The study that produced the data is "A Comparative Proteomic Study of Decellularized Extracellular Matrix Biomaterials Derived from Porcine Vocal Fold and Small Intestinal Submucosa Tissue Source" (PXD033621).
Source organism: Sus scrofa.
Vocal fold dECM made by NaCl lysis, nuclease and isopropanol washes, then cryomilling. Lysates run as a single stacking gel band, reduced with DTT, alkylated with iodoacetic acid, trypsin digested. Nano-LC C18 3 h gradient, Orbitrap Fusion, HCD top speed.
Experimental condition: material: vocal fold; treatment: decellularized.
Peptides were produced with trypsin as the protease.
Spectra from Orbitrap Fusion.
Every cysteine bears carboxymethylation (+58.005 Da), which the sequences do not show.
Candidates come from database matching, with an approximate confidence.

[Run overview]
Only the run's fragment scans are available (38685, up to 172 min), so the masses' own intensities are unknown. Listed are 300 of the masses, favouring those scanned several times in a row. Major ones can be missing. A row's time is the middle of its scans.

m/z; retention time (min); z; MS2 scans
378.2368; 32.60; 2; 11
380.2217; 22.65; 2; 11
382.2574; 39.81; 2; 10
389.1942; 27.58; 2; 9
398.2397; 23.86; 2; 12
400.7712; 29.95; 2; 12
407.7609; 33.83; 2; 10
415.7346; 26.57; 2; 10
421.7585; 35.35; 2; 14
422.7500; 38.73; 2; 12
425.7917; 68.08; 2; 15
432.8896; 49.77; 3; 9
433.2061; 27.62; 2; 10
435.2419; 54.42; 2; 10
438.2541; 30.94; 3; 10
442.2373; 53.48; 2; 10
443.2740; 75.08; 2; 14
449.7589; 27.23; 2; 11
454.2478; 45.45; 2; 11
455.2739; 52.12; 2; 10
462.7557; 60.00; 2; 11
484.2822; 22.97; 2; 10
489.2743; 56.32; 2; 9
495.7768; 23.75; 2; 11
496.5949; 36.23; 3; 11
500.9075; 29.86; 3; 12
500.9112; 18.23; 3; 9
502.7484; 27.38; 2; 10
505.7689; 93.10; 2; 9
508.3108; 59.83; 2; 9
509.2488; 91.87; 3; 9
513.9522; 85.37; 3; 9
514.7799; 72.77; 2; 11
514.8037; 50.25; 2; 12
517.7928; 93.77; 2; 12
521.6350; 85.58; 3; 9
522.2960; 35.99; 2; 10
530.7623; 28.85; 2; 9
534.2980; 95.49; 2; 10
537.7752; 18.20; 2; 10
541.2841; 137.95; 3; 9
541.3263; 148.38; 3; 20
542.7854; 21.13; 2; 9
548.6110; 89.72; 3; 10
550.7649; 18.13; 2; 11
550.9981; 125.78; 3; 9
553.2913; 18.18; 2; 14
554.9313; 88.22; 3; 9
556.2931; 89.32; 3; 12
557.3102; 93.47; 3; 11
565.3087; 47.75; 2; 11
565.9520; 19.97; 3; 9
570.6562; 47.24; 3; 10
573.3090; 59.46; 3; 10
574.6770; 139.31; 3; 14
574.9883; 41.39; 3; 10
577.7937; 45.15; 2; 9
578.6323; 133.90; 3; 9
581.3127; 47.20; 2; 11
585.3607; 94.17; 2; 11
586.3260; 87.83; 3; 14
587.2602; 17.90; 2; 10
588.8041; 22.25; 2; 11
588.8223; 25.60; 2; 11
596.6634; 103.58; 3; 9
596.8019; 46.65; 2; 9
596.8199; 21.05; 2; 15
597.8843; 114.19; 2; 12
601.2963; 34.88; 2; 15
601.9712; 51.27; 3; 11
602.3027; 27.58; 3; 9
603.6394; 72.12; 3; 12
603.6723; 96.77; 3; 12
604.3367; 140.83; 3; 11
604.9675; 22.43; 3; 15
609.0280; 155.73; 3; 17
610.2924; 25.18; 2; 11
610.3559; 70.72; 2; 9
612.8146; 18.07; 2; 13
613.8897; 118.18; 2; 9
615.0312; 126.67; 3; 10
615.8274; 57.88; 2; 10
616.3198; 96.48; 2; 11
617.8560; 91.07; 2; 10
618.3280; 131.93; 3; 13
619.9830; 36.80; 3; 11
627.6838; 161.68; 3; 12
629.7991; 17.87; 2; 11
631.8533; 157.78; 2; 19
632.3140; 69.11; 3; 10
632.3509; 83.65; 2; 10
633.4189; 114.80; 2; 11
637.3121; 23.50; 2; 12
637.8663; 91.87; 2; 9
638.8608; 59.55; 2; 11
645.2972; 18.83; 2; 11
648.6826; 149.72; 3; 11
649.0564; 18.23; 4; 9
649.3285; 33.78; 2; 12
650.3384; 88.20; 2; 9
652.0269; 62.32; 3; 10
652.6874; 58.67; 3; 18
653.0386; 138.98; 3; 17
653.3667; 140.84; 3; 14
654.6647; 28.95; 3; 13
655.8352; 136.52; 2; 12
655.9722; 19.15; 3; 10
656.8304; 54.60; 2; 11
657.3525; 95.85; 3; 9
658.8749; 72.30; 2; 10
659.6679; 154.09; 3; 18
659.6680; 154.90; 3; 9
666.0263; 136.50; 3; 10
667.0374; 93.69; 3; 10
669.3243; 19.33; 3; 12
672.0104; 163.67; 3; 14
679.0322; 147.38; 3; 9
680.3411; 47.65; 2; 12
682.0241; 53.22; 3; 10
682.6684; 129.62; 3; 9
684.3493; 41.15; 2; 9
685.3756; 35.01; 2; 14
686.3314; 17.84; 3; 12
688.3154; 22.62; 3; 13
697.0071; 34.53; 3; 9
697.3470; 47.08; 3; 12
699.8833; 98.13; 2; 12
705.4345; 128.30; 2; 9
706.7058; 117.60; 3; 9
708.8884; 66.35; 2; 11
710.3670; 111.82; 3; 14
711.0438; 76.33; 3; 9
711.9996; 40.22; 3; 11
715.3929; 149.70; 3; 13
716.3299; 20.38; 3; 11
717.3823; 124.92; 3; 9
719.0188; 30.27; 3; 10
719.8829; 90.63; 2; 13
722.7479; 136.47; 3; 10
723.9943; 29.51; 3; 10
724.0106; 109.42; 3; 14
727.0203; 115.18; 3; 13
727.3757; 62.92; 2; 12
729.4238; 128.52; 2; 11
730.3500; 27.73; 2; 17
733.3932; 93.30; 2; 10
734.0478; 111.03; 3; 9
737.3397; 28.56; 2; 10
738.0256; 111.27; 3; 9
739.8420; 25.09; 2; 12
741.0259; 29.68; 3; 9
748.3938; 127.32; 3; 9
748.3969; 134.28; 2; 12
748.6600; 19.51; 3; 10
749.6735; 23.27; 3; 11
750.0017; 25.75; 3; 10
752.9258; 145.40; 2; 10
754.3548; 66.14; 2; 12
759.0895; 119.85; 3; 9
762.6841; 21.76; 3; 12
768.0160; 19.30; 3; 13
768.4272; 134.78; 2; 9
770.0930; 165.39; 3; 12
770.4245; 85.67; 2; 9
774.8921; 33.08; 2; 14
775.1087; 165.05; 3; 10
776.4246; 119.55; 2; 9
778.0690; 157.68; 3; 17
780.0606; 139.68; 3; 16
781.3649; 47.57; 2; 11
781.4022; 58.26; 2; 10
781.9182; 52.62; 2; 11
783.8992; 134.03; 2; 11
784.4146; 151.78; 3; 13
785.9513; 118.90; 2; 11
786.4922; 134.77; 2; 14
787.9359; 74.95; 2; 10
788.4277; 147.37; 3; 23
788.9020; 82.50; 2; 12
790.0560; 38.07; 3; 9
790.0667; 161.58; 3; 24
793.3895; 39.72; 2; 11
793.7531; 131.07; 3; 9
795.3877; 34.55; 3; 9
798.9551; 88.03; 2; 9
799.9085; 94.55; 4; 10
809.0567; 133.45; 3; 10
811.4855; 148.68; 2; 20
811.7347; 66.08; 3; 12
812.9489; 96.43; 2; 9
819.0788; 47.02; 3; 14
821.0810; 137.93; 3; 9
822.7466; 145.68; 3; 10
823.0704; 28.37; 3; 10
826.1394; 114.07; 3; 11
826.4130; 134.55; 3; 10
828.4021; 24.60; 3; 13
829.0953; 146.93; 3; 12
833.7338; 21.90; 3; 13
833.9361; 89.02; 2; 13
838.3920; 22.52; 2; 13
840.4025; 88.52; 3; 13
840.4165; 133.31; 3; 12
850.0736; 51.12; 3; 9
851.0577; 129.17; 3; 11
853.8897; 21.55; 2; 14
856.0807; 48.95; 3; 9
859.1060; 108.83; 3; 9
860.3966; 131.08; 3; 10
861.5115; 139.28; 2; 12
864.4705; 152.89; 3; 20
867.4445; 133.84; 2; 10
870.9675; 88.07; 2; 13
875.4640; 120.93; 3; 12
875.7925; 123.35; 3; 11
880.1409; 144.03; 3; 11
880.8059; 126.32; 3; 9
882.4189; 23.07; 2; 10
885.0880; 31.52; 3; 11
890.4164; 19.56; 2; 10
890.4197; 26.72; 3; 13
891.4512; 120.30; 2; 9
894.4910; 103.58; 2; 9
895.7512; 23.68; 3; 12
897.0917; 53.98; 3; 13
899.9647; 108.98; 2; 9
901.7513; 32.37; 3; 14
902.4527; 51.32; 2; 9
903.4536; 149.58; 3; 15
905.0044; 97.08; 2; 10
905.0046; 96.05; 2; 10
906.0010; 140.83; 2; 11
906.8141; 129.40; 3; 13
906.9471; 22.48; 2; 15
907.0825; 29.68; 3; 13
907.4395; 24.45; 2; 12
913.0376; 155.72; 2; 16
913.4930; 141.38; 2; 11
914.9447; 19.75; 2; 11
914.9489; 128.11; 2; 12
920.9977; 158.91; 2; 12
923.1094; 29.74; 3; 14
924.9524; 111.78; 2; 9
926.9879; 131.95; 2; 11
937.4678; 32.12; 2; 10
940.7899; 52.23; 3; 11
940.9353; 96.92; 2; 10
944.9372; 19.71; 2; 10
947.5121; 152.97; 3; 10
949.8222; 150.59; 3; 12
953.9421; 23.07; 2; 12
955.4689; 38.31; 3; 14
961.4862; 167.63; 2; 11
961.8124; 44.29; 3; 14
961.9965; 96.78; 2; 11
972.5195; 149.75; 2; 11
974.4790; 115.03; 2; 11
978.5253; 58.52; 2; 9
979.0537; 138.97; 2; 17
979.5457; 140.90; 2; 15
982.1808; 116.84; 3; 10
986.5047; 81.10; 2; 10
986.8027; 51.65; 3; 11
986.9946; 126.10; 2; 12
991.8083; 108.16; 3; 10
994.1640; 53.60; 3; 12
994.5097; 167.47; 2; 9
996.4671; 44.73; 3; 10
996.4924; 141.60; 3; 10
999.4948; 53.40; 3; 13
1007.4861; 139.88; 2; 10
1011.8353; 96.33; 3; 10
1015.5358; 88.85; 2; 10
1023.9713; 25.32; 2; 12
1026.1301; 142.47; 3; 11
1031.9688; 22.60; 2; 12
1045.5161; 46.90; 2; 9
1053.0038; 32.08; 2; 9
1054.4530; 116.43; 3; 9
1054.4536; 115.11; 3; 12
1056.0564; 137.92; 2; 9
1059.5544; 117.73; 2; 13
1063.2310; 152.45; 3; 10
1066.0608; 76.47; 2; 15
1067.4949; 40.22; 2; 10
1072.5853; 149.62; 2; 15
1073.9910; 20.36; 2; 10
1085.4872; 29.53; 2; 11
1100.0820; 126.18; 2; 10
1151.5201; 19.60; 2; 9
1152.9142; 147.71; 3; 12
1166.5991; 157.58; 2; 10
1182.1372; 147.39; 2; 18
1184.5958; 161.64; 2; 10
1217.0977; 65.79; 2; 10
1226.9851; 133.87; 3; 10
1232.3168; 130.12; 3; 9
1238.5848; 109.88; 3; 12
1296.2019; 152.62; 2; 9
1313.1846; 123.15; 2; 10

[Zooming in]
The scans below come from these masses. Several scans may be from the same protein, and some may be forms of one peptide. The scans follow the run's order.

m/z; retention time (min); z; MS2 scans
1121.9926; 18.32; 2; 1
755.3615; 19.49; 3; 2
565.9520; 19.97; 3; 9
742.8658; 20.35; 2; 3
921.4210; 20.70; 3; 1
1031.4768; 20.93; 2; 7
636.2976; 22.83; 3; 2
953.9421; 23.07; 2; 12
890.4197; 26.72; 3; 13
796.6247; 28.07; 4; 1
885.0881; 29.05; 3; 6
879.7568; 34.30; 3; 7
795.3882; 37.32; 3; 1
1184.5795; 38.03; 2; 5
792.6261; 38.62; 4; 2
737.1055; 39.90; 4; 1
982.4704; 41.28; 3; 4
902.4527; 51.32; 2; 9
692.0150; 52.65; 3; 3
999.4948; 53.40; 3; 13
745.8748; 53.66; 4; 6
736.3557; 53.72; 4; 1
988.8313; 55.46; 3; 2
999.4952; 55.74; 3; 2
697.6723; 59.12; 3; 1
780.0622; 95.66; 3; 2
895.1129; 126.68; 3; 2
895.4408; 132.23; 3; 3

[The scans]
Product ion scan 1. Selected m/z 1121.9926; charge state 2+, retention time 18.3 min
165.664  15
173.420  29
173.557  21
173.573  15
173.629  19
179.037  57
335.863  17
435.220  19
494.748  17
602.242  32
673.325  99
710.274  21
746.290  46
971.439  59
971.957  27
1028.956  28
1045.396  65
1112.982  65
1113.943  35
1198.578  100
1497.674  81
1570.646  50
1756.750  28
Suggested sequence: GEDGKDGSP(+15.99)GEP(+15.99)GANGLP(+15.99)GAAGER - 40%
Protein: Collagen type III alpha 1 chain (COL3A1, A0A8D2BLC3), if the peptide is right
Marked peaks:
* 602.242 = b6
* 673.325 = y7
* 746.290 = b8
* 971.439 = y21++
* 1028.956 = y22++
* 1045.396 = b11
* 1112.982 = precursor-H2O++
* 1198.578 = y13
* 1497.674 = y16
* 1570.646 = b17
* 1756.750 = y19

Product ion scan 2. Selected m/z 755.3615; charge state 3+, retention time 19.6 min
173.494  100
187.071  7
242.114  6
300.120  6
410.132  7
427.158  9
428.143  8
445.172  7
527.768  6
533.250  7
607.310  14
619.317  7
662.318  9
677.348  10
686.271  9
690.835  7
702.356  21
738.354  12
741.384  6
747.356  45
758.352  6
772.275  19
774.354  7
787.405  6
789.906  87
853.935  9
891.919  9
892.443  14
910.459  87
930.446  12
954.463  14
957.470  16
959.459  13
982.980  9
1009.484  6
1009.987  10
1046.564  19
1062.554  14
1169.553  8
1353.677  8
Suggested sequence: GENGSP(+15.99)GAPGAP(+15.99)GHP(+15.99)GPPGPVGPAGK - 10%; GENGSP(+15.99)GAPGAP(+15.99)GHPGPP(+15.99)GPVGPAGK - 10%; GENGSP(+15.99)GAPGAPGHP(+15.99)GPP(+15.99)GPVGPAGK - 10%
Protein: Collagen type III alpha 1 chain (COL3A1, A0A8D2BLC3), if the peptide is right
Marked peaks (top candidate):
* 187.071 = b2
* 242.114 = int(P(+15.99)GA)
* 427.158 = b5-H2O
* 428.143 = b5-NH3
* 445.172 = b5
* 533.250 = int(PGAP(+15.99)GH)
* 677.348 = y15++
* 686.271 = b8
* 741.384 = y17++
* 789.906 = y18++
* 853.935 = y20++
* 910.459 = y21++
* 1046.564 = y12
* 1353.677 = y15

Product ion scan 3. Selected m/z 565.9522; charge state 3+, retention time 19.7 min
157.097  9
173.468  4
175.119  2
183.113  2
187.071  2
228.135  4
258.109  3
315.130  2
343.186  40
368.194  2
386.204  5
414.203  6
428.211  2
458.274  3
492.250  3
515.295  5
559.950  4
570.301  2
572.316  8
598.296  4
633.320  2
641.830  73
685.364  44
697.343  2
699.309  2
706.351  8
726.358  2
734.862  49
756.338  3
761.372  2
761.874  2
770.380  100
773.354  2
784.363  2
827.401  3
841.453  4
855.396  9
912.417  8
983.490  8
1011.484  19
Suggested sequence: GVAGEP(+15.99)GRDGVP(+15.99)GGP(+15.99)GLR - 70%
Protein: Collagen type III alpha 1 chain (COL3A1, A0A8D2BLC3), if the peptide is right
Marked peaks:
* 157.097 = b2
* 175.119 = y1
* 187.071 = int(GE)
* 228.135 = b3
* 258.109 = int(AGE)
* 343.186 = y7++
* 386.204 = a5
* 414.203 = b5
* 458.274 = y4
* 515.295 = y5
* 559.950 = precursor-H2O+++
* 572.316 = y6
* 598.296 = int(P(+15.99)GRDGV)
* 633.320 = y13-NH3++
* 641.830 = y13++
* 685.364 = y7
* 697.343 = y14-H2O++
* 706.351 = y14++
* 734.862 = y15++
* 761.372 = b17++
* 761.874 = y16-NH3++
* 770.380 = y16++
* 827.401 = a9
* 841.453 = y9
* 855.396 = b9
* 912.417 = b10
* 983.490 = a11
* 1011.484 = b11

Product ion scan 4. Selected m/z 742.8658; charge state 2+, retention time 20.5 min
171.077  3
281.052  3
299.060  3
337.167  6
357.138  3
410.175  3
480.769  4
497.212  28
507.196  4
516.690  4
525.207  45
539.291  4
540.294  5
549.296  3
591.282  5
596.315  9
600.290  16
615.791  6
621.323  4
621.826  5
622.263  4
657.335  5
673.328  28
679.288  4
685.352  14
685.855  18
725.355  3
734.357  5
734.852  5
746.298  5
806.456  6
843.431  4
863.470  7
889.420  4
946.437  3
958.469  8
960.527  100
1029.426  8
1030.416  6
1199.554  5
Suggested sequence: DGASGHPGPIGPP(+15.99)GPR - 65%
Protein: Collagen type III alpha 1 chain (COL3A1, A0A8D2BLC3), if the peptide is right
Marked peaks:
* 171.077 = int(P(+15.99)G)
* 480.769 = y10++
* 497.212 = a6
* 507.196 = b6-H2O
* 525.207 = b6
* 539.291 = y5
* 549.296 = y11++
* 596.315 = y6
* 621.323 = y13++
* 621.826 = y13++ iso1
* 622.263 = b7
* 679.288 = b8
* 685.352 = y15++
* 685.855 = y15++ iso1
* 734.357 = precursor-NH3++
* 734.852 = precursor-NH3++ iso1
* 806.456 = y8
* 863.470 = y9
* 889.420 = b10
* 946.437 = b11
* 960.527 = y10

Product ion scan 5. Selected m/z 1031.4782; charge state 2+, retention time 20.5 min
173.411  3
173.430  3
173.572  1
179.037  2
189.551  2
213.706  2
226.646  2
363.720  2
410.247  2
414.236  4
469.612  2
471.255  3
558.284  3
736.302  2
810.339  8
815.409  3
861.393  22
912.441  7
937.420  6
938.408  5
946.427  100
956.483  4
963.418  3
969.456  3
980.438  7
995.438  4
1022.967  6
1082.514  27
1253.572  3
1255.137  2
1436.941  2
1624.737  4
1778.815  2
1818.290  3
Suggested sequence: GLP(+15.99)GPP(+15.99)GSNGNP(+15.99)GPP(+15.99)GSSGPP(+15.99)GK - 65%
Protein: Collagen type III alpha 1 chain (COL3A1, A0A8D2BLC3), if the peptide is right
Marked peaks:
* 414.236 = y4
* 471.255 = y5
* 558.284 = y6
* 861.393 = y19++
* 912.441 = y10
* 937.420 = y21-H2O++
* 946.427 = y21++
* 963.418 = b11-NH3
* 969.456 = y11
* 980.438 = b11
* 1022.967 = precursor-NH3++
* 1082.514 = y12
* 1253.572 = y14
* 1624.737 = y18
* 1778.815 = y20

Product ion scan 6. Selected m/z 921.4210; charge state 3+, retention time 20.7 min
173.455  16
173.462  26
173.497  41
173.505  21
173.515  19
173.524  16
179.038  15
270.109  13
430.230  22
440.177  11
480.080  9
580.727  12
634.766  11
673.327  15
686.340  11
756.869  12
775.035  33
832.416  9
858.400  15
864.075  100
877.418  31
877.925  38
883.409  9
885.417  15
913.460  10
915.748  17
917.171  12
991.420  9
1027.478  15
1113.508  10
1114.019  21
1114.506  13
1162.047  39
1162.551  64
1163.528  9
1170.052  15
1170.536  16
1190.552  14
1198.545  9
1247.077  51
Suggested sequence: DGPP(+15.99)GPP(+15.99)GSSGAPGSP(+15.99)GVSGP(+15.99)KGDAGQPGEK - 15%; DGPP(+15.99)GPP(+15.99)GSSGAP(+15.99)GSP(+15.99)GVSGPKGDAGQPGEK - 10%; DGPP(+15.99)GPPGSSGAP(+15.99)GSP(+15.99)GVSGP(+15.99)KGDAGQPGEK - 10%
Protein: Collagen type III alpha 1 chain (COL3A1, A0A8D2BLC3), if the peptide is right
Marked peaks (top candidate):
* 270.109 = b3
* 430.230 = y4
* 440.177 = b5
* 686.340 = y7
* 756.869 = y16++
* 858.400 = y9
* 864.075 = y29+++
* 877.418 = y19++
* 877.925 = y19++ iso1
* 915.748 = precursor-NH3+++
* 991.420 = b12-H2O
* 1113.508 = y25++
* 1114.019 = y25++ iso1
* 1162.047 = y26++
* 1162.551 = y26++ iso1
* 1190.552 = y27++
* 1247.077 = y28++

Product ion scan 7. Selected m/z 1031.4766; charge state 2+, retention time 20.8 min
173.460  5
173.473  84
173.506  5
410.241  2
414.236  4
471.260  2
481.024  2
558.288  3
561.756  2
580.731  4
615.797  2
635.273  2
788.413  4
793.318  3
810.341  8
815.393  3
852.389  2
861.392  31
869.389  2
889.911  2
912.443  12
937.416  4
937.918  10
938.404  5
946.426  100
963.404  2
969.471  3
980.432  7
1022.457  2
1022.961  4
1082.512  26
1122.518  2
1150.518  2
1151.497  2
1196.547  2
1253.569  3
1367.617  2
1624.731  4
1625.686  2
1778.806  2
Suggested sequence: GLP(+15.99)GPP(+15.99)GSNGNP(+15.99)GPP(+15.99)GSSGPP(+15.99)GK - 70%
Protein: Collagen type III alpha 1 chain (COL3A1, A0A8D2BLC3), if the peptide is right
Marked peaks:
* 414.236 = y4
* 471.260 = y5
* 558.288 = y6
* 815.393 = y9
* 852.389 = y19-H2O++
* 861.392 = y19++
* 889.911 = y20++
* 912.443 = y10
* 937.416 = y21-H2O++
* 937.918 = y21-NH3++
* 946.426 = y21++
* 963.404 = b11-NH3
* 969.471 = y11
* 980.432 = b11
* 1022.457 = precursor-H2O++
* 1022.961 = precursor-NH3++
* 1082.512 = y12
* 1122.518 = a13
* 1150.518 = b13
* 1196.547 = y13
* 1253.569 = y14
* 1367.617 = y15
* 1624.731 = y18
* 1778.806 = y20

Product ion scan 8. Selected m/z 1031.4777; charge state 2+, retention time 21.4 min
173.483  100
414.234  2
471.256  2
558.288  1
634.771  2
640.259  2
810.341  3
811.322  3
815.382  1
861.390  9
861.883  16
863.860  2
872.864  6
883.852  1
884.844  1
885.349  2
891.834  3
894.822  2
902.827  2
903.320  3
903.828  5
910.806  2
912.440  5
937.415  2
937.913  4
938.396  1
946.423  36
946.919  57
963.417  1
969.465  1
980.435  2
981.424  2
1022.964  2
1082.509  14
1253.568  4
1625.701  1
Suggested sequence: GLP(+15.99)GPP(+15.99)GSNGNP(+15.99)GPP(+15.99)GSSGPP(+15.99)GK - 35%
Protein: Collagen type III alpha 1 chain (COL3A1, A0A8D2BLC3), if the peptide is right
Marked peaks:
* 414.234 = y4
* 471.256 = y5
* 558.288 = y6
* 815.382 = y9
* 861.390 = y19++
* 912.440 = y10
* 937.415 = y21-H2O++
* 937.913 = y21-NH3++
* 946.423 = y21++
* 946.919 = y21++ iso1
* 963.417 = b11-NH3
* 969.465 = y11
* 980.435 = b11
* 1022.964 = precursor-NH3++
* 1082.509 = y12
* 1253.568 = y14

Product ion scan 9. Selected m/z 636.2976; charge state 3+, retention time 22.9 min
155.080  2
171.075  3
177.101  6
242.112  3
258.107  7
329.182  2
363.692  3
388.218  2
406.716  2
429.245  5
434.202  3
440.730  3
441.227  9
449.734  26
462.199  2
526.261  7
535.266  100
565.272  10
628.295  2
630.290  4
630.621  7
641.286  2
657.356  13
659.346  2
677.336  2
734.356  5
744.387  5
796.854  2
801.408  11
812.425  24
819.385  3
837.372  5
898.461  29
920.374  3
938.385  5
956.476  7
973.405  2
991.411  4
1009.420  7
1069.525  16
Suggested sequence: DGPP(+15.99)GPP(+15.99)GSSGAPGSP(+15.99)GVSGPK - 35%
Protein: Collagen type III alpha 1 chain (COL3A1, A0A8D2BLC3), if the peptide is right
Marked peaks:
* 155.080 = int(GP)
* 171.075 = int(P(+15.99)G)
* 242.112 = a3
* 258.107 = int(P(+15.99)GS)
* 329.182 = y7++
* 363.692 = y8-H2O++
* 388.218 = y4
* 440.730 = y10-H2O++
* 449.734 = y10++
* 630.290 = precursor-H2O+++
* 630.621 = precursor-NH3+++
* 657.356 = y7
* 734.356 = y17++
* 744.387 = y8
* 801.408 = y9
* 819.385 = y19++
* 898.461 = y10
* 920.374 = b11-H2O
* 938.385 = b11
* 991.411 = b12-H2O
* 1009.420 = b12

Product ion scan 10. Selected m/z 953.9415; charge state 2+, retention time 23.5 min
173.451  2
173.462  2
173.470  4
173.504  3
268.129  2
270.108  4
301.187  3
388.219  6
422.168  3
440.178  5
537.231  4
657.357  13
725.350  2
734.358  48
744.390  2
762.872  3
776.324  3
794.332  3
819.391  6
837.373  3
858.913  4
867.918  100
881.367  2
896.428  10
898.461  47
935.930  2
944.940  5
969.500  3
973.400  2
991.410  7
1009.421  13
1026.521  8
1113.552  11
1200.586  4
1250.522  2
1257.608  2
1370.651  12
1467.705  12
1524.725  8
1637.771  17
Suggested sequence: DGPP(+15.99)GPP(+15.99)GSSGAPGSP(+15.99)GVSGPK - 75%
Protein: Collagen type III alpha 1 chain (COL3A1, A0A8D2BLC3), if the peptide is right
Marked peaks:
* 268.129 = int(GPP(+15.99))
* 270.108 = b3
* 301.187 = y3
* 388.219 = y4
* 422.168 = b5-H2O
* 440.178 = b5
* 537.231 = b6
* 657.357 = y7
* 725.350 = y17-H2O++
* 734.358 = y17++
* 744.390 = y8
* 762.872 = y18++
* 776.324 = b9-H2O
* 794.332 = b9
* 819.391 = y19++
* 858.913 = y20-H2O++
* 867.918 = y20++
* 881.367 = b10
* 896.428 = y21++
* 898.461 = y10
* 944.940 = precursor-H2O++
* 969.500 = y11
* 991.410 = b12-H2O
* 1009.421 = b12
* 1026.521 = y12
* 1113.552 = y13
* 1200.586 = y14
* 1250.522 = b15
* 1257.608 = y15
* 1370.651 = y16
* 1467.705 = y17
* 1524.725 = y18
* 1637.771 = y19

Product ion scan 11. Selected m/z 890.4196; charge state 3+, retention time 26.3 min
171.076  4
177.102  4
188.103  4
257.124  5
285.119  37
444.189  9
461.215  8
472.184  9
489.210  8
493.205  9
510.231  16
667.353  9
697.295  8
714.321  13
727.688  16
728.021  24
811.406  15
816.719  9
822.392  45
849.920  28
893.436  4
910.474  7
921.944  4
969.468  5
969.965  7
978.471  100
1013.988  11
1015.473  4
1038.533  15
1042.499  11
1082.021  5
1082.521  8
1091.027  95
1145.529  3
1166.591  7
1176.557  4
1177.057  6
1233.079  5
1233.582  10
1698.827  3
Suggested sequence: GFP(+15.99)GNPGAP(+15.99)GSP(+15.99)GPAGHQGAVGSP(+15.99)GPAGPR - 30%
Protein: Collagen type III alpha 1 chain (COL3A1, A0A8D2BLC3), if the peptide is right
Marked peaks:
* 171.076 = int(P(+15.99)G)
* 177.102 = a2
* 257.124 = int(QGA)
* 285.119 = int(P(+15.99)GN)
* 461.215 = a5
* 472.184 = b5-NH3
* 489.210 = b5
* 510.231 = int(P(+15.99)GNPGA)
* 667.353 = y7
* 697.295 = b8-NH3
* 714.321 = b8
* 811.406 = y9
* 822.392 = y28+++
* 849.920 = y19++
* 893.436 = y20++
* 910.474 = y10
* 921.944 = y21++
* 969.468 = y22-H2O++
* 969.965 = y22-NH3++
* 978.471 = y22++
* 1013.988 = y23++
* 1038.533 = y12
* 1042.499 = y24++
* 1082.021 = y25-H2O++
* 1082.521 = y25-NH3++
* 1091.027 = y25++
* 1166.591 = y13
* 1176.557 = y27++
* 1177.057 = y27++ iso1
* 1233.079 = y28++
* 1233.582 = y28++ iso1
* 1698.827 = y19

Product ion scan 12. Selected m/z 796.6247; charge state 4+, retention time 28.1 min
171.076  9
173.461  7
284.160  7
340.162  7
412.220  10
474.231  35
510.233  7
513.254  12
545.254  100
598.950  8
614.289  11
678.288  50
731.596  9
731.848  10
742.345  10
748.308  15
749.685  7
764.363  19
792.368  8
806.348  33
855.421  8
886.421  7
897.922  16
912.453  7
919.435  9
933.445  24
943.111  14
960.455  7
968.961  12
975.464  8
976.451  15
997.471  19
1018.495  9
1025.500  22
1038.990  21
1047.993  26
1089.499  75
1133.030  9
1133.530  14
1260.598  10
Suggested sequence: GGAGPP(+15.99)GPEGGKGPAGPP(+15.99)GP(+15.99)PGAAGTP(+15.99)GLQGM(+15.99)P(+15.99)GER - 15%; GGAGPP(+15.99)GPEGGKGPAGP(+15.99)PGPP(+15.99)GAAGTP(+15.99)GLQGM(+15.99)P(+15.99)GER - 15%
Protein: Collagen type III alpha 1 chain (COL3A1, A0A8D2BLC3), if the peptide is right
Marked peaks (top candidate):
* 171.076 = int(P(+15.99)G)
* 284.160 = int(P(+15.99)GL)
* 340.162 = b5
* 412.220 = int(P(+15.99)GLQ)
* 474.231 = y4
* 510.233 = b7
* 513.254 = y10-CH4SO++
* 545.254 = y10++
* 614.289 = y6-CH4SO
* 678.288 = y6
* 742.345 = y7-CH4SO
* 764.363 = b19++
* 792.368 = precursor-NH3++++
* 806.348 = y7
* 897.922 = b22++
* 912.453 = y9-CH4SO
* 919.435 = y8
* 933.445 = b23++
* 960.455 = b12-H2O
* 968.961 = b24++
* 976.451 = y9
* 997.471 = b25++
* 1025.500 = y10-CH4SO
* 1038.990 = b26-H2O++
* 1047.993 = b26++
* 1089.499 = y10
* 1133.030 = b28++
* 1133.530 = b28++ iso1
* 1260.598 = b16

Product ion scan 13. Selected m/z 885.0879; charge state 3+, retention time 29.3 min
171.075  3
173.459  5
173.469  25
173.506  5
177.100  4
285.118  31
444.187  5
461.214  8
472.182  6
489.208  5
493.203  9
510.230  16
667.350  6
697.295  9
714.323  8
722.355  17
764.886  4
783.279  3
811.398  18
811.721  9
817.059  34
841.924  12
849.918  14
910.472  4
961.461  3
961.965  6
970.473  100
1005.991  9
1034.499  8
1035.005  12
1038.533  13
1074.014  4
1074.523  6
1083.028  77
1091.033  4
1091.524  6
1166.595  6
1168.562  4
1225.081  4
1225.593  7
Suggested sequence: GFP(+15.99)GNPGAPGSP(+15.99)GPAGHQGAVGSP(+15.99)GPAGPR - 25%; GFP(+15.99)GNPGAP(+15.99)GSPGPAGHQGAVGSP(+15.99)GPAGPR - 10%
Protein: Collagen type III alpha 1 chain (COL3A1, A0A8D2BLC3), if the peptide is right
Marked peaks (top candidate):
* 171.075 = int(P(+15.99)G)
* 177.100 = a2
* 285.118 = int(P(+15.99)GN)
* 461.214 = a5
* 472.182 = b5-NH3
* 489.208 = b5
* 510.230 = int(P(+15.99)GNPGA)
* 667.350 = y7
* 697.295 = b8-NH3
* 714.323 = b8
* 764.886 = y17++
* 811.398 = y9
* 817.059 = y28+++
* 849.918 = y19++
* 910.472 = y10
* 961.461 = y22-H2O++
* 961.965 = y22-NH3++
* 970.473 = y22++
* 1005.991 = y23++
* 1034.499 = y24++
* 1035.005 = y24++ iso1
* 1038.533 = y12
* 1074.014 = y25-H2O++
* 1074.523 = y25-NH3++
* 1083.028 = y25++
* 1166.595 = y13
* 1168.562 = y27++
* 1225.081 = y28++
* 1225.593 = y28++ iso1

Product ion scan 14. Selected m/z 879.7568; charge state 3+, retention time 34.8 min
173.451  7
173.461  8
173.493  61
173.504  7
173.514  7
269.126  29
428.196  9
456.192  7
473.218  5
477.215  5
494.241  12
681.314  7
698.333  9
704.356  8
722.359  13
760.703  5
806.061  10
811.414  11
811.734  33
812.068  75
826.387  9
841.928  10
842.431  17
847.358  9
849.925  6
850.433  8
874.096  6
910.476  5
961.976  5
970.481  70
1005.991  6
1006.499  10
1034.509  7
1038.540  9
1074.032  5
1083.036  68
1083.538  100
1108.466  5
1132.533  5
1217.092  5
Suggested sequence: GFPGNPGAP(+15.99)GSPGPAGHQGAVGSP(+15.99)GPAGPR - 15%; GFPGNPGAPGSP(+15.99)GPAGHQGAVGSP(+15.99)GPAGPR - 15%
Protein: Collagen type III alpha 1 chain (COL3A1, A0A8D2BLC3), if the peptide is right
Marked peaks (top candidate):
* 269.126 = int(PGN)
* 456.192 = b5-NH3
* 473.218 = b5
* 494.241 = int(PGNPGA)
* 698.333 = b8
* 811.414 = y9
* 811.734 = y28+++
* 812.068 = y28+++ iso1
* 841.928 = y19++
* 842.431 = y19++ iso1
* 874.096 = precursor-NH3+++
* 910.476 = y10
* 970.481 = y22++
* 1005.991 = y23++
* 1006.499 = y23++ iso1
* 1034.509 = y24++
* 1038.540 = y12
* 1074.032 = y25-H2O++
* 1083.036 = y25++
* 1083.538 = y25++ iso1
* 1217.092 = y28++

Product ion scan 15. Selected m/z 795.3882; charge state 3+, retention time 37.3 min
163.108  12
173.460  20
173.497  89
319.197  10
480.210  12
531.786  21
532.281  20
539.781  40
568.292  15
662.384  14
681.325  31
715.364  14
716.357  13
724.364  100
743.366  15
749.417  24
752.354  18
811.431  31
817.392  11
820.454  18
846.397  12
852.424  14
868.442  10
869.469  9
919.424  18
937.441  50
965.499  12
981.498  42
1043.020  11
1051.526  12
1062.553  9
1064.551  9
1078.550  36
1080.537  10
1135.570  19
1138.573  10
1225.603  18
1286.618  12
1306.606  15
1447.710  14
Suggested sequence: not identified

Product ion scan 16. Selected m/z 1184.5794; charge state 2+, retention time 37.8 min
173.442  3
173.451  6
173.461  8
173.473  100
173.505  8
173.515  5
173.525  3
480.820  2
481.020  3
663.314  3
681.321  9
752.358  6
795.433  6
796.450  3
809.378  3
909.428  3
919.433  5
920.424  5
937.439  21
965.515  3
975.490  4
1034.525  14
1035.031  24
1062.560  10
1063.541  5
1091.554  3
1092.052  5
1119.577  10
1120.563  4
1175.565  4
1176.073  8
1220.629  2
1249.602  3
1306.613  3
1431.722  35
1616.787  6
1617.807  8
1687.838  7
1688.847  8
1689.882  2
Suggested sequence: GEGGPP(+15.99)GIAGQPGGTGPP(+15.99)GPP(+15.99)GPQGVK - 30%
Protein: Collagen type III alpha 1 chain (COL3A1, A0A8D2BLC3), if the peptide is right
Marked peaks:
* 663.314 = b8-H2O
* 681.321 = b8
* 752.358 = b9
* 795.433 = y8
* 809.378 = b10
* 919.433 = b11-H2O
* 920.424 = b11-NH3
* 937.439 = b11
* 965.515 = y10
* 1034.525 = y23++
* 1035.031 = y23++ iso1
* 1062.560 = y11
* 1091.554 = y25++
* 1092.052 = y25++ iso1
* 1119.577 = y12
* 1175.565 = precursor-H2O++
* 1176.073 = precursor-NH3++
* 1220.629 = y13
* 1306.613 = b16
* 1431.722 = y16
* 1616.787 = y18
* 1687.838 = y19
* 1688.847 = y19 iso1

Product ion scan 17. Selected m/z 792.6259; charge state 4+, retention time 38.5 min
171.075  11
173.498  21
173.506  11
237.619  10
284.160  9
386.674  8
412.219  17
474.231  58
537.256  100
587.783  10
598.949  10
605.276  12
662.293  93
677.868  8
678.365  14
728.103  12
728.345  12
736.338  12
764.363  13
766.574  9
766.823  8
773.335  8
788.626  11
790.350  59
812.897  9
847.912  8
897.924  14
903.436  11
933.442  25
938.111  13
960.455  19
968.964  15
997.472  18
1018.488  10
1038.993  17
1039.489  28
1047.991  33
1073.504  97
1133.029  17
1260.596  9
Suggested sequence: GGAGPPGPEGGKGP(+15.99)AGP(+15.99)P(+15.99)GPPGAAGTP(+15.99)GLQGMP(+15.99)GER - 20%; GGAGPP(+15.99)GPEGGKGPAGP(+15.99)PGP(+15.99)PGAAGTP(+15.99)GLQGMP(+15.99)GER - 5%; GGAGPPGPEGGKGP(+15.99)AGP(+15.99)PGPP(+15.99)GAAGTP(+15.99)GLQGMP(+15.99)GER - 5%
Protein: Collagen type III alpha 1 chain (COL3A1, A0A8D2BLC3), if the peptide is right
Marked peaks (top candidate):
* 171.075 = int(GP(+15.99))
* 237.619 = y4++
* 284.160 = int(P(+15.99)GL)
* 386.674 = y7-H2O++
* 412.219 = int(P(+15.99)GLQ)
* 474.231 = y4
* 537.256 = y10++
* 587.783 = y11++
* 605.276 = y5
* 662.293 = y6
* 764.363 = y16++
* 790.350 = y7
* 812.897 = y17++
* 897.924 = b22++
* 903.436 = y8
* 933.442 = b23++
* 960.455 = y9
* 968.964 = b24++
* 997.472 = b25++
* 1018.488 = y22++
* 1038.993 = b26-H2O++
* 1039.489 = b26-NH3++
* 1047.991 = b26++
* 1073.504 = y10
* 1133.029 = b28++
* 1260.596 = b16

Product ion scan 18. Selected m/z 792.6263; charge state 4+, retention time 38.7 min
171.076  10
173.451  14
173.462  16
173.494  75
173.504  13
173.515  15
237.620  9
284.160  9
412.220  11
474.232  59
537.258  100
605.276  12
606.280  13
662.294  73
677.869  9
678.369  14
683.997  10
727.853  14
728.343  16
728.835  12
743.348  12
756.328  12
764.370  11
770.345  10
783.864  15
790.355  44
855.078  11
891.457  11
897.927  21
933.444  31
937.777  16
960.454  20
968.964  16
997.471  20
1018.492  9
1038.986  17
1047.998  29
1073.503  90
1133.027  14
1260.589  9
Suggested sequence: GGAGPP(+15.99)GPEGGKGPAGPP(+15.99)GPP(+15.99)GAAGTP(+15.99)GLQGMP(+15.99)GER - 20%; GGAGPP(+15.99)GPEGGKGPAGP(+15.99)P(+15.99)GPPGAAGTP(+15.99)GLQGMP(+15.99)GER - 5%
Protein: Collagen type III alpha 1 chain (COL3A1, A0A8D2BLC3), if the peptide is right
Marked peaks (top candidate):
* 171.076 = int(P(+15.99)G)
* 237.620 = y4++
* 284.160 = int(P(+15.99)GL)
* 412.220 = int(P(+15.99)GLQ)
* 474.232 = y4
* 537.258 = y10++
* 605.276 = y5
* 662.294 = y6
* 764.370 = b19++
* 790.355 = y7
* 897.927 = b22++
* 933.444 = b23++
* 960.454 = y9
* 968.964 = b24++
* 997.471 = b25++
* 1018.492 = y22++
* 1038.986 = b26-H2O++
* 1047.998 = b26++
* 1073.503 = y10
* 1133.027 = b28++
* 1260.589 = b16

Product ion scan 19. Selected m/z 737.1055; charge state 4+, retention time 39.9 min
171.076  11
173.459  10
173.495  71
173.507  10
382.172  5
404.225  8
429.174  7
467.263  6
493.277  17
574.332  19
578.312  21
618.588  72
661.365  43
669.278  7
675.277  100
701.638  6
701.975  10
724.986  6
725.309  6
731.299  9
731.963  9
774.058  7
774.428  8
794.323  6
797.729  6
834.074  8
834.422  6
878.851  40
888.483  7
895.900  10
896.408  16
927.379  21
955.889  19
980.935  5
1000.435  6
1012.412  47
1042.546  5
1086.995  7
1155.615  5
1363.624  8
Suggested sequence: GDAGQP(+15.99)GEKGSP(+15.99)GPQGPP(+15.99)GAP(+15.99)GPGGISGITGAR - 30%
Protein: Collagen type III alpha 1 chain (COL3A1, A0A8D2BLC3), if the peptide is right
Marked peaks:
* 382.172 = int(P(+15.99)GPGG)
* 404.225 = y4
* 429.174 = b5
* 493.277 = y11++
* 574.332 = y6
* 578.312 = y13++
* 661.365 = y7
* 895.900 = b20++
* 896.408 = b20++ iso1
* 980.935 = b22++
* 1000.435 = b11
* 1155.615 = y13

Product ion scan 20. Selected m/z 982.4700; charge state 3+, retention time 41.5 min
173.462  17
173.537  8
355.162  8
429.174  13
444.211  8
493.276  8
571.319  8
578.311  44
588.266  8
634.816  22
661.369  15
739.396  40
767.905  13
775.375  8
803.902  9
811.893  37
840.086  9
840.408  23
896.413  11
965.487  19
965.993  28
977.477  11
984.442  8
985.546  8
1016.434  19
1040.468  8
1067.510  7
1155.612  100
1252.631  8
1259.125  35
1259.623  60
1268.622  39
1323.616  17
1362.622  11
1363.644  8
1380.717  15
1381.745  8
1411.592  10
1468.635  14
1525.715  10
Suggested sequence: no reliable match

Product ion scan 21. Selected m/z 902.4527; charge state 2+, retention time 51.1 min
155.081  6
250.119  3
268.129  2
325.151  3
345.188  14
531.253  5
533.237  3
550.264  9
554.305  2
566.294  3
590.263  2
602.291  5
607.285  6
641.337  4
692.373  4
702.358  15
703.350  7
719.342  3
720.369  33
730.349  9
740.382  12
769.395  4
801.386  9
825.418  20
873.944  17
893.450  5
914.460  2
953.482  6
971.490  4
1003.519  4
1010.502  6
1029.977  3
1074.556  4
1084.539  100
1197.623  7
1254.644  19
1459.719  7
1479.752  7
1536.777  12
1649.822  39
Suggested sequence: GPP(+15.99)GPQGLP(+15.99)GLAGAAGEP(+15.99)GR - 75%
Protein: Collagen type III alpha 1 chain (COL3A1, A0A8D2BLC3), if the peptide is right
Marked peaks:
* 155.081 = b2
* 250.119 = b3-H2O
* 268.129 = b3
* 325.151 = b4
* 345.188 = y3
* 531.253 = y5
* 533.237 = b6-NH3
* 550.264 = b6
* 566.294 = int(P(+15.99)GPQGL)
* 590.263 = b7-NH3
* 602.291 = y6
* 607.285 = b7
* 692.373 = a8
* 702.358 = b8-H2O
* 720.369 = b8
* 730.349 = y8
* 740.382 = y16++
* 801.386 = y9
* 825.418 = y18++
* 873.944 = y19++
* 893.450 = precursor-H2O++
* 953.482 = y11-H2O
* 971.490 = y11
* 1003.519 = b11
* 1074.556 = b12
* 1084.539 = y12
* 1197.623 = y13
* 1254.644 = y14
* 1459.719 = b17
* 1479.752 = y16
* 1536.777 = y17
* 1649.822 = y18

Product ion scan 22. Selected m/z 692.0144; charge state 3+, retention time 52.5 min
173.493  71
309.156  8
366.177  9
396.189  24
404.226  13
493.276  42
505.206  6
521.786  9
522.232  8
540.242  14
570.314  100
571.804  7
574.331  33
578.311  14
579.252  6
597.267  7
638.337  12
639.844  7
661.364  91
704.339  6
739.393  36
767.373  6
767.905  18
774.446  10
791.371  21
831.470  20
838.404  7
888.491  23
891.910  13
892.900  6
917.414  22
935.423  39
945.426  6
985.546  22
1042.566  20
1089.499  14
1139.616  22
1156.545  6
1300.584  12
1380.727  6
Suggested sequence: GSP(+15.99)GPQGPP(+15.99)GAPGPGGISGITGAR - 60%
Protein: Collagen type III alpha 1 chain (COL3A1, A0A8D2BLC3), if the peptide is right
Marked peaks:
* 309.156 = int(PGPG)
* 366.177 = int(PGPGG)
* 396.189 = int(P(+15.99)GPQ)
* 404.226 = y4
* 493.276 = y11++
* 521.786 = y12++
* 522.232 = b6-H2O
* 540.242 = b6
* 570.314 = y13++
* 574.331 = y6
* 579.252 = b7-H2O
* 597.267 = b7
* 661.364 = y7
* 739.393 = y17++
* 767.905 = y18++
* 774.446 = y8
* 831.470 = y9
* 888.491 = y10
* 917.414 = b11-H2O
* 935.423 = b11
* 985.546 = y11
* 1042.566 = y12
* 1089.499 = b13
* 1139.616 = y13
* 1300.584 = b16
* 1380.727 = y16

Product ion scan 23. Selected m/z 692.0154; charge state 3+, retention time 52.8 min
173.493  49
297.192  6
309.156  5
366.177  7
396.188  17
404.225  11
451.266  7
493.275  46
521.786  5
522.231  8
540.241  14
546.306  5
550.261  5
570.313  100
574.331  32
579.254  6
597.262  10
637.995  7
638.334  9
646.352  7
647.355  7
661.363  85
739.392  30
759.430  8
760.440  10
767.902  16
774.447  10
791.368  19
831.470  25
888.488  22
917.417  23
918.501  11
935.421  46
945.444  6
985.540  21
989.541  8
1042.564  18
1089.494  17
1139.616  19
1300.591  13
Suggested sequence: GSP(+15.99)GPQGPP(+15.99)GAPGPGGISGITGAR - 35%
Protein: Collagen type III alpha 1 chain (COL3A1, A0A8D2BLC3), if the peptide is right
Marked peaks:
* 309.156 = int(PGPG)
* 366.177 = int(PGPGG)
* 396.188 = int(P(+15.99)GPQ)
* 404.225 = y4
* 493.275 = y11++
* 521.786 = y12++
* 522.231 = b6-H2O
* 540.241 = b6
* 550.261 = int(P(+15.99)GPQGP)
* 570.313 = y13++
* 574.331 = y6
* 579.254 = b7-H2O
* 597.262 = b7
* 661.363 = y7
* 739.392 = y17++
* 767.902 = y18++
* 774.447 = y8
* 831.470 = y9
* 888.488 = y10
* 917.417 = b11-H2O
* 935.421 = b11
* 985.540 = y11
* 1042.564 = y12
* 1089.494 = b13
* 1139.616 = y13
* 1300.591 = b16

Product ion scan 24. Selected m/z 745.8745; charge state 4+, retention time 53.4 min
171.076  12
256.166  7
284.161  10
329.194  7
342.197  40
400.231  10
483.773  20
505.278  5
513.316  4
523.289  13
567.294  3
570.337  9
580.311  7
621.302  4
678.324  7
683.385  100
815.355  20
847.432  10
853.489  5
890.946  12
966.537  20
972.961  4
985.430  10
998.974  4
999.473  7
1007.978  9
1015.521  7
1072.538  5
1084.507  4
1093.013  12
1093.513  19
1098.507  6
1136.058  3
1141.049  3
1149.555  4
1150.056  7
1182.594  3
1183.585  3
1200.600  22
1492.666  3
Suggested sequence: GPTGPIGPP(+15.99)GPAGQP(+15.99)GDKGESGAP(+15.99)GLP(+15.99)GIAGPR - 35%
Protein: Collagen type III alpha 1 chain (COL3A1, A0A8D2BLC3), if the peptide is right
Marked peaks:
* 171.076 = int(P(+15.99)G)
* 284.161 = int(P(+15.99)GL)
* 329.194 = y3
* 342.197 = y7++
* 400.231 = y4
* 483.773 = y10++
* 505.278 = b6-H2O
* 513.316 = y5
* 523.289 = b6
* 570.337 = y6
* 580.311 = b7
* 683.385 = y7
* 847.432 = b10
* 853.489 = y9
* 890.946 = y19++
* 966.537 = y10
* 998.974 = b23-H2O++
* 999.473 = b23-NH3++
* 1007.978 = b23++
* 1015.521 = b12
* 1072.538 = b13
* 1084.507 = b25-NH3++
* 1093.013 = b25++
* 1093.513 = b25++ iso1
* 1141.049 = b26-NH3++
* 1149.555 = b26++
* 1150.056 = b26++ iso1
* 1182.594 = b14-H2O
* 1183.585 = b14-NH3
* 1200.600 = b14

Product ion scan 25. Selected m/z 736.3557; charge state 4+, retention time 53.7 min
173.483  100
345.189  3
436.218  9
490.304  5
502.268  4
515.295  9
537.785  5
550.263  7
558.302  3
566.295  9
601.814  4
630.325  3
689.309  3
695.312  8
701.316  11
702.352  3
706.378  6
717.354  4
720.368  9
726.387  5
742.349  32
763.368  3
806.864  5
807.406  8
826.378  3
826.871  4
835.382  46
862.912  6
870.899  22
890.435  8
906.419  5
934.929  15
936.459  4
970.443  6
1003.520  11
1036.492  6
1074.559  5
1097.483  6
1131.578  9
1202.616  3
Suggested sequence: GPP(+15.99)GPQGLP(+15.99)GLAGAAGEP(+15.99)GRDGNPGSDGLP(+15.99)GR - 35%
Protein: Collagen type III alpha 1 chain (COL3A1, A0A8D2BLC3), if the peptide is right
Marked peaks:
* 345.189 = y3
* 436.218 = y9++
* 515.295 = y5
* 550.263 = b6
* 566.295 = int(P(+15.99)GPQGL)
* 630.325 = y6
* 702.352 = b8-H2O
* 717.354 = y7
* 720.368 = b8
* 742.349 = y15++
* 806.864 = y16++
* 826.378 = y17-H2O++
* 826.871 = y17-NH3++
* 835.382 = y17++
* 870.899 = y18++
* 890.435 = b10
* 906.419 = y19++
* 934.929 = y20++
* 970.443 = y21++
* 1003.520 = b11
* 1036.492 = b23++
* 1074.559 = b12
* 1131.578 = b13
* 1202.616 = b14

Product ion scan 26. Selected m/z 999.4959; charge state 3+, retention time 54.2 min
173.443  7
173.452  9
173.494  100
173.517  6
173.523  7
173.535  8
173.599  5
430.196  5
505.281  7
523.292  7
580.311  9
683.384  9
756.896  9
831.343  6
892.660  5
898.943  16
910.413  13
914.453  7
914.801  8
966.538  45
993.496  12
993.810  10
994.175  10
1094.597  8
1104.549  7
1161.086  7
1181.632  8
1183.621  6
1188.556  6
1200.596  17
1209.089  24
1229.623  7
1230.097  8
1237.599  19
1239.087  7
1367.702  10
Suggested sequence: GPTGPIGP(+15.99)P(+15.99)GPAGQP(+15.99)GDKGESGAP(+15.99)GLP(+15.99)GIAGPR - 15%; GPTGPIGPP(+15.99)GP(+15.99)AGQP(+15.99)GDKGESGAP(+15.99)GLP(+15.99)GIAGPR - 15%
Protein: Collagen type III alpha 1 chain (COL3A1, A0A8D2BLC3), if the peptide is right
Marked peaks (top candidate):
* 430.196 = int(DKGE)
* 505.281 = b6-H2O
* 523.292 = b6
* 580.311 = b7
* 683.384 = y7
* 914.453 = y30+++
* 966.538 = y10
* 993.496 = precursor-H2O+++
* 993.810 = precursor-NH3+++
* 1094.597 = y12
* 1181.632 = y13
* 1209.089 = y26++
* 1237.599 = y27++
* 1367.702 = y15

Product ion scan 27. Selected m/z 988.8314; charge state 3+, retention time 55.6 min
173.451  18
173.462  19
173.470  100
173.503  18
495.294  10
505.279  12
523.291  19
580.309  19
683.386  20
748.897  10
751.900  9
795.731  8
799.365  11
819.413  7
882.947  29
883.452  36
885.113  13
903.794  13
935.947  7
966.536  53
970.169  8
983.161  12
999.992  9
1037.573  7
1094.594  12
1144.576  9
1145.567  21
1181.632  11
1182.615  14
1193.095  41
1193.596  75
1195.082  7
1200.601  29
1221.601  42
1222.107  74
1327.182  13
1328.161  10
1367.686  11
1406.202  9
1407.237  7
Suggested sequence: GPTGPIGPP(+15.99)GPAGQPGDKGESGAP(+15.99)GLP(+15.99)GIAGPR - 30%
Protein: Collagen type III alpha 1 chain (COL3A1, A0A8D2BLC3), if the peptide is right
Marked peaks:
* 495.294 = a6
* 505.279 = b6-H2O
* 523.291 = b6
* 580.309 = b7
* 683.386 = y7
* 882.947 = y19++
* 883.452 = y19++ iso1
* 903.794 = y30+++
* 935.947 = b21++
* 966.536 = y10
* 983.161 = precursor-NH3+++
* 999.992 = b23++
* 1037.573 = y11
* 1094.594 = y12
* 1144.576 = y25++
* 1181.632 = y13
* 1193.095 = y26++
* 1193.596 = y26++ iso1
* 1200.601 = b14
* 1221.601 = y27++
* 1222.107 = y27++ iso1
* 1367.686 = y15

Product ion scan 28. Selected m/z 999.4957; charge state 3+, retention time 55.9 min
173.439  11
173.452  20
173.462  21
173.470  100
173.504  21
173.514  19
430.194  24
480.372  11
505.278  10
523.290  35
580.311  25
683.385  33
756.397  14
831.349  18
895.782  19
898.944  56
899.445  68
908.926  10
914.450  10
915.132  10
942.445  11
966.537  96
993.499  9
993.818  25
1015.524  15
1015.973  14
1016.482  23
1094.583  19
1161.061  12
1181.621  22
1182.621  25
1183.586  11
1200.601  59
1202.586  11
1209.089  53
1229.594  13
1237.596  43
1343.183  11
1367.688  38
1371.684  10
Suggested sequence: no peptide assigned

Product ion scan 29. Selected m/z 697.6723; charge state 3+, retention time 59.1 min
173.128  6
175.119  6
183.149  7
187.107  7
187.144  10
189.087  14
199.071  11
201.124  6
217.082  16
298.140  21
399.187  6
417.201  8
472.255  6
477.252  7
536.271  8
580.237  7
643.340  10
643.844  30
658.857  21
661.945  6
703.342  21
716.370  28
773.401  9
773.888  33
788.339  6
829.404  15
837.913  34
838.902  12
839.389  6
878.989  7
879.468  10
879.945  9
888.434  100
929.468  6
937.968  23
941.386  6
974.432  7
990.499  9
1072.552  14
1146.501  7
Suggested sequence: DTVTQDN(+0.98)GIRPSSLEQMAK - 90%
Protein: Trifunctional enzyme subunit beta, mitochondrial (HADHB, A0A8D1Q0S6)
Marked peaks:
* 189.087 = a2
* 199.071 = b2-H2O
* 201.124 = y2-NH3
* 217.082 = b2
* 298.140 = b3-H2O
* 399.187 = b4-H2O
* 417.201 = b4
* 477.252 = y4
* 658.857 = y12++
* 716.370 = y13++
* 773.888 = y14++
* 829.404 = y15-NH3++
* 837.913 = y15++
* 888.434 = y16++
* 929.468 = y17-NH3++
* 937.968 = y17++
* 990.499 = y9

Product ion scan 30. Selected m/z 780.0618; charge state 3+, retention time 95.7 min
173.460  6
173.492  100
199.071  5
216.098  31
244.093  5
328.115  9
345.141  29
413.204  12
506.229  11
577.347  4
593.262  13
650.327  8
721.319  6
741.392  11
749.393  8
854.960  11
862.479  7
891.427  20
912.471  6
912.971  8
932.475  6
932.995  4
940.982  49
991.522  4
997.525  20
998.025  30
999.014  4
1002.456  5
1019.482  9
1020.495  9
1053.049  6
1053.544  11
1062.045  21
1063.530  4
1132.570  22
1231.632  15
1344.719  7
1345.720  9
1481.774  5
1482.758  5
Suggested sequence: TNELGDAGVHLVLQGLQSPTCK - 99%
Protein: Ribonuclease inhibitor (RNH1, P10775)
Marked peaks:
* 199.071 = b2-NH3
* 216.098 = b2
* 244.093 = int(NE)
* 328.115 = b3-NH3
* 345.141 = b3
* 506.229 = y4
* 593.262 = y5
* 721.319 = y6
* 741.392 = y13++
* 854.960 = y16++
* 891.427 = y8
* 912.471 = y17++
* 912.971 = y17++ iso1
* 932.475 = y18-NH3++
* 940.982 = y18++
* 997.525 = y19++
* 998.025 = y19++ iso1
* 1002.456 = y9-NH3
* 1019.482 = y9
* 1053.049 = y20-H2O++
* 1053.544 = y20-H2O++ iso1
* 1062.045 = y20++
* 1132.570 = y10
* 1231.632 = y11
* 1344.719 = y12
* 1345.720 = y12 iso1
* 1481.774 = y13

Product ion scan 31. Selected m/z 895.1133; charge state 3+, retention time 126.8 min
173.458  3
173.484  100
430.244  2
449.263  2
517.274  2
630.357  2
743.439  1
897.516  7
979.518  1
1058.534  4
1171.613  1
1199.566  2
Suggested sequence: ELDLGSNGLGDAGIAELCPGLLSPASR - 90%
Protein: Ribonuclease inhibitor (RNH1, P10775)
Marked peaks:
* 430.244 = y4
* 449.263 = y9++
* 517.274 = y5
* 630.357 = y6
* 743.439 = y7
* 897.516 = y9
* 1058.534 = y10
* 1171.613 = y11
* 1199.566 = b13

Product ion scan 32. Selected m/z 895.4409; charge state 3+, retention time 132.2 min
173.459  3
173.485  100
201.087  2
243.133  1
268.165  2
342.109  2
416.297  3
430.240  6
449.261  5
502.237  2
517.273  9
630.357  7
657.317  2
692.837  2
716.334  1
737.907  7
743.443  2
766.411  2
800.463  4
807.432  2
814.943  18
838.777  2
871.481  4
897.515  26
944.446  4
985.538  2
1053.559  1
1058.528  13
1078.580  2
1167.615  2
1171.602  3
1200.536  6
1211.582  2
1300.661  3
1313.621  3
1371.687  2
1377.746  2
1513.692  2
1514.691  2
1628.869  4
Compared with scan 31, this peptide measures about 0.98 Da heavier. The peaks in common include that scan's y4, y5, y6, y7, y9, y9++, y10 and y11. Moved by the same mass: scan 31's b13 to 1200.536.
Suggested sequence: ELDLGSN(+0.98)GLGDAGIAELCPGLLSPASR - 75%
Protein: Ribonuclease inhibitor (RNH1, P10775), if the peptide is right
Marked peaks:
* 243.133 = b2
* 268.165 = int(PGL)
* 430.240 = y4
* 449.261 = y9++
* 517.273 = y5
* 630.357 = y6
* 743.443 = y7
* 800.463 = y8
* 897.515 = y9
* 1058.528 = y10
* 1171.602 = y11
* 1200.536 = b13
* 1300.661 = y12
* 1313.621 = b14
* 1371.687 = y13
* 1513.692 = b16
* 1514.691 = b16 iso1

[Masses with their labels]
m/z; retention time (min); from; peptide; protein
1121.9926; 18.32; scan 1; GEDGKDGSP(+15.99)GEP(+15.99)GANGLP(+15.99)GAAGER (only a guess); COL3A1, if the peptide is right
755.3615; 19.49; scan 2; GENGSP(+15.99)GAPGAP(+15.99)GHP(+15.99)GPPGPVGPAGK (only a guess); COL3A1, if the peptide is right
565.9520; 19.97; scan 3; GVAGEP(+15.99)GRDGVP(+15.99)GGP(+15.99)GLR (uncertain); COL3A1, if the peptide is right
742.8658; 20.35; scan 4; DGASGHPGPIGPP(+15.99)GPR (uncertain); COL3A1, if the peptide is right
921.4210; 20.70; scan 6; DGPP(+15.99)GPP(+15.99)GSSGAPGSP(+15.99)GVSGP(+15.99)KGDAGQPGEK (only a guess); COL3A1, if the peptide is right
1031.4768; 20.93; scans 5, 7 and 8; GLP(+15.99)GPP(+15.99)GSNGNP(+15.99)GPP(+15.99)GSSGPP(+15.99)GK (uncertain); COL3A1, if the peptide is right
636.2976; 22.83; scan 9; DGPP(+15.99)GPP(+15.99)GSSGAPGSP(+15.99)GVSGPK (only a guess); COL3A1, if the peptide is right
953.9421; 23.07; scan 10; DGPP(+15.99)GPP(+15.99)GSSGAPGSP(+15.99)GVSGPK (uncertain); COL3A1, if the peptide is right
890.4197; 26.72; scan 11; GFP(+15.99)GNPGAP(+15.99)GSP(+15.99)GPAGHQGAVGSP(+15.99)GPAGPR (only a guess); COL3A1, if the peptide is right
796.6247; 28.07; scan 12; GGAGPP(+15.99)GPEGGKGPAGPP(+15.99)GP(+15.99)PGAAGTP(+15.99)GLQGM(+15.99)P(+15.99)GER (only a guess); COL3A1, if the peptide is right
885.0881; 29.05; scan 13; GFP(+15.99)GNPGAPGSP(+15.99)GPAGHQGAVGSP(+15.99)GPAGPR (only a guess); COL3A1, if the peptide is right
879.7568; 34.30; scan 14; GFPGNPGAP(+15.99)GSPGPAGHQGAVGSP(+15.99)GPAGPR (only a guess); COL3A1, if the peptide is right
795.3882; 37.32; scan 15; unlabelled; -
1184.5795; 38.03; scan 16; GEGGPP(+15.99)GIAGQPGGTGPP(+15.99)GPP(+15.99)GPQGVK (only a guess); COL3A1, if the peptide is right
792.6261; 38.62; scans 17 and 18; GGAGPP(+15.99)GPEGGKGPAGPP(+15.99)GPP(+15.99)GAAGTP(+15.99)GLQGMP(+15.99)GER (only a guess); COL3A1, if the peptide is right
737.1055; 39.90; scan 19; GDAGQP(+15.99)GEKGSP(+15.99)GPQGPP(+15.99)GAP(+15.99)GPGGISGITGAR (only a guess); COL3A1, if the peptide is right
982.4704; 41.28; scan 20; unlabelled; -
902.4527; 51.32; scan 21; GPP(+15.99)GPQGLP(+15.99)GLAGAAGEP(+15.99)GR (uncertain); COL3A1, if the peptide is right
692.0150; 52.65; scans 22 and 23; GSP(+15.99)GPQGPP(+15.99)GAPGPGGISGITGAR (uncertain); COL3A1, if the peptide is right
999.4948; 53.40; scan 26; GPTGPIGP(+15.99)P(+15.99)GPAGQP(+15.99)GDKGESGAP(+15.99)GLP(+15.99)GIAGPR (only a guess); COL3A1, if the peptide is right
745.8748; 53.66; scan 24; GPTGPIGPP(+15.99)GPAGQP(+15.99)GDKGESGAP(+15.99)GLP(+15.99)GIAGPR (only a guess); COL3A1, if the peptide is right
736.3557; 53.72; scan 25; GPP(+15.99)GPQGLP(+15.99)GLAGAAGEP(+15.99)GRDGNPGSDGLP(+15.99)GR (only a guess); COL3A1, if the peptide is right
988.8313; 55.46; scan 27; GPTGPIGPP(+15.99)GPAGQPGDKGESGAP(+15.99)GLP(+15.99)GIAGPR (only a guess); COL3A1, if the peptide is right
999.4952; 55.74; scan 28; unlabelled; -
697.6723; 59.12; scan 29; DTVTQDN(+0.98)GIRPSSLEQMAK; HADHB
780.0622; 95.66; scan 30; TNELGDAGVHLVLQGLQSPTCK; RNH1
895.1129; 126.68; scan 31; ELDLGSNGLGDAGIAELCPGLLSPASR; RNH1
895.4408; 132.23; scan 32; ELDLGSN(+0.98)GLGDAGIAELCPGLLSPASR (uncertain); RNH1, if the peptide is right

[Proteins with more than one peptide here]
- Scans 30 and 31: 2 peptides of Ribonuclease inhibitor (RNH1, P10775). These scans cover residues 60-81 and 226-252 of its 456 residues. Scan 32 may belong here too.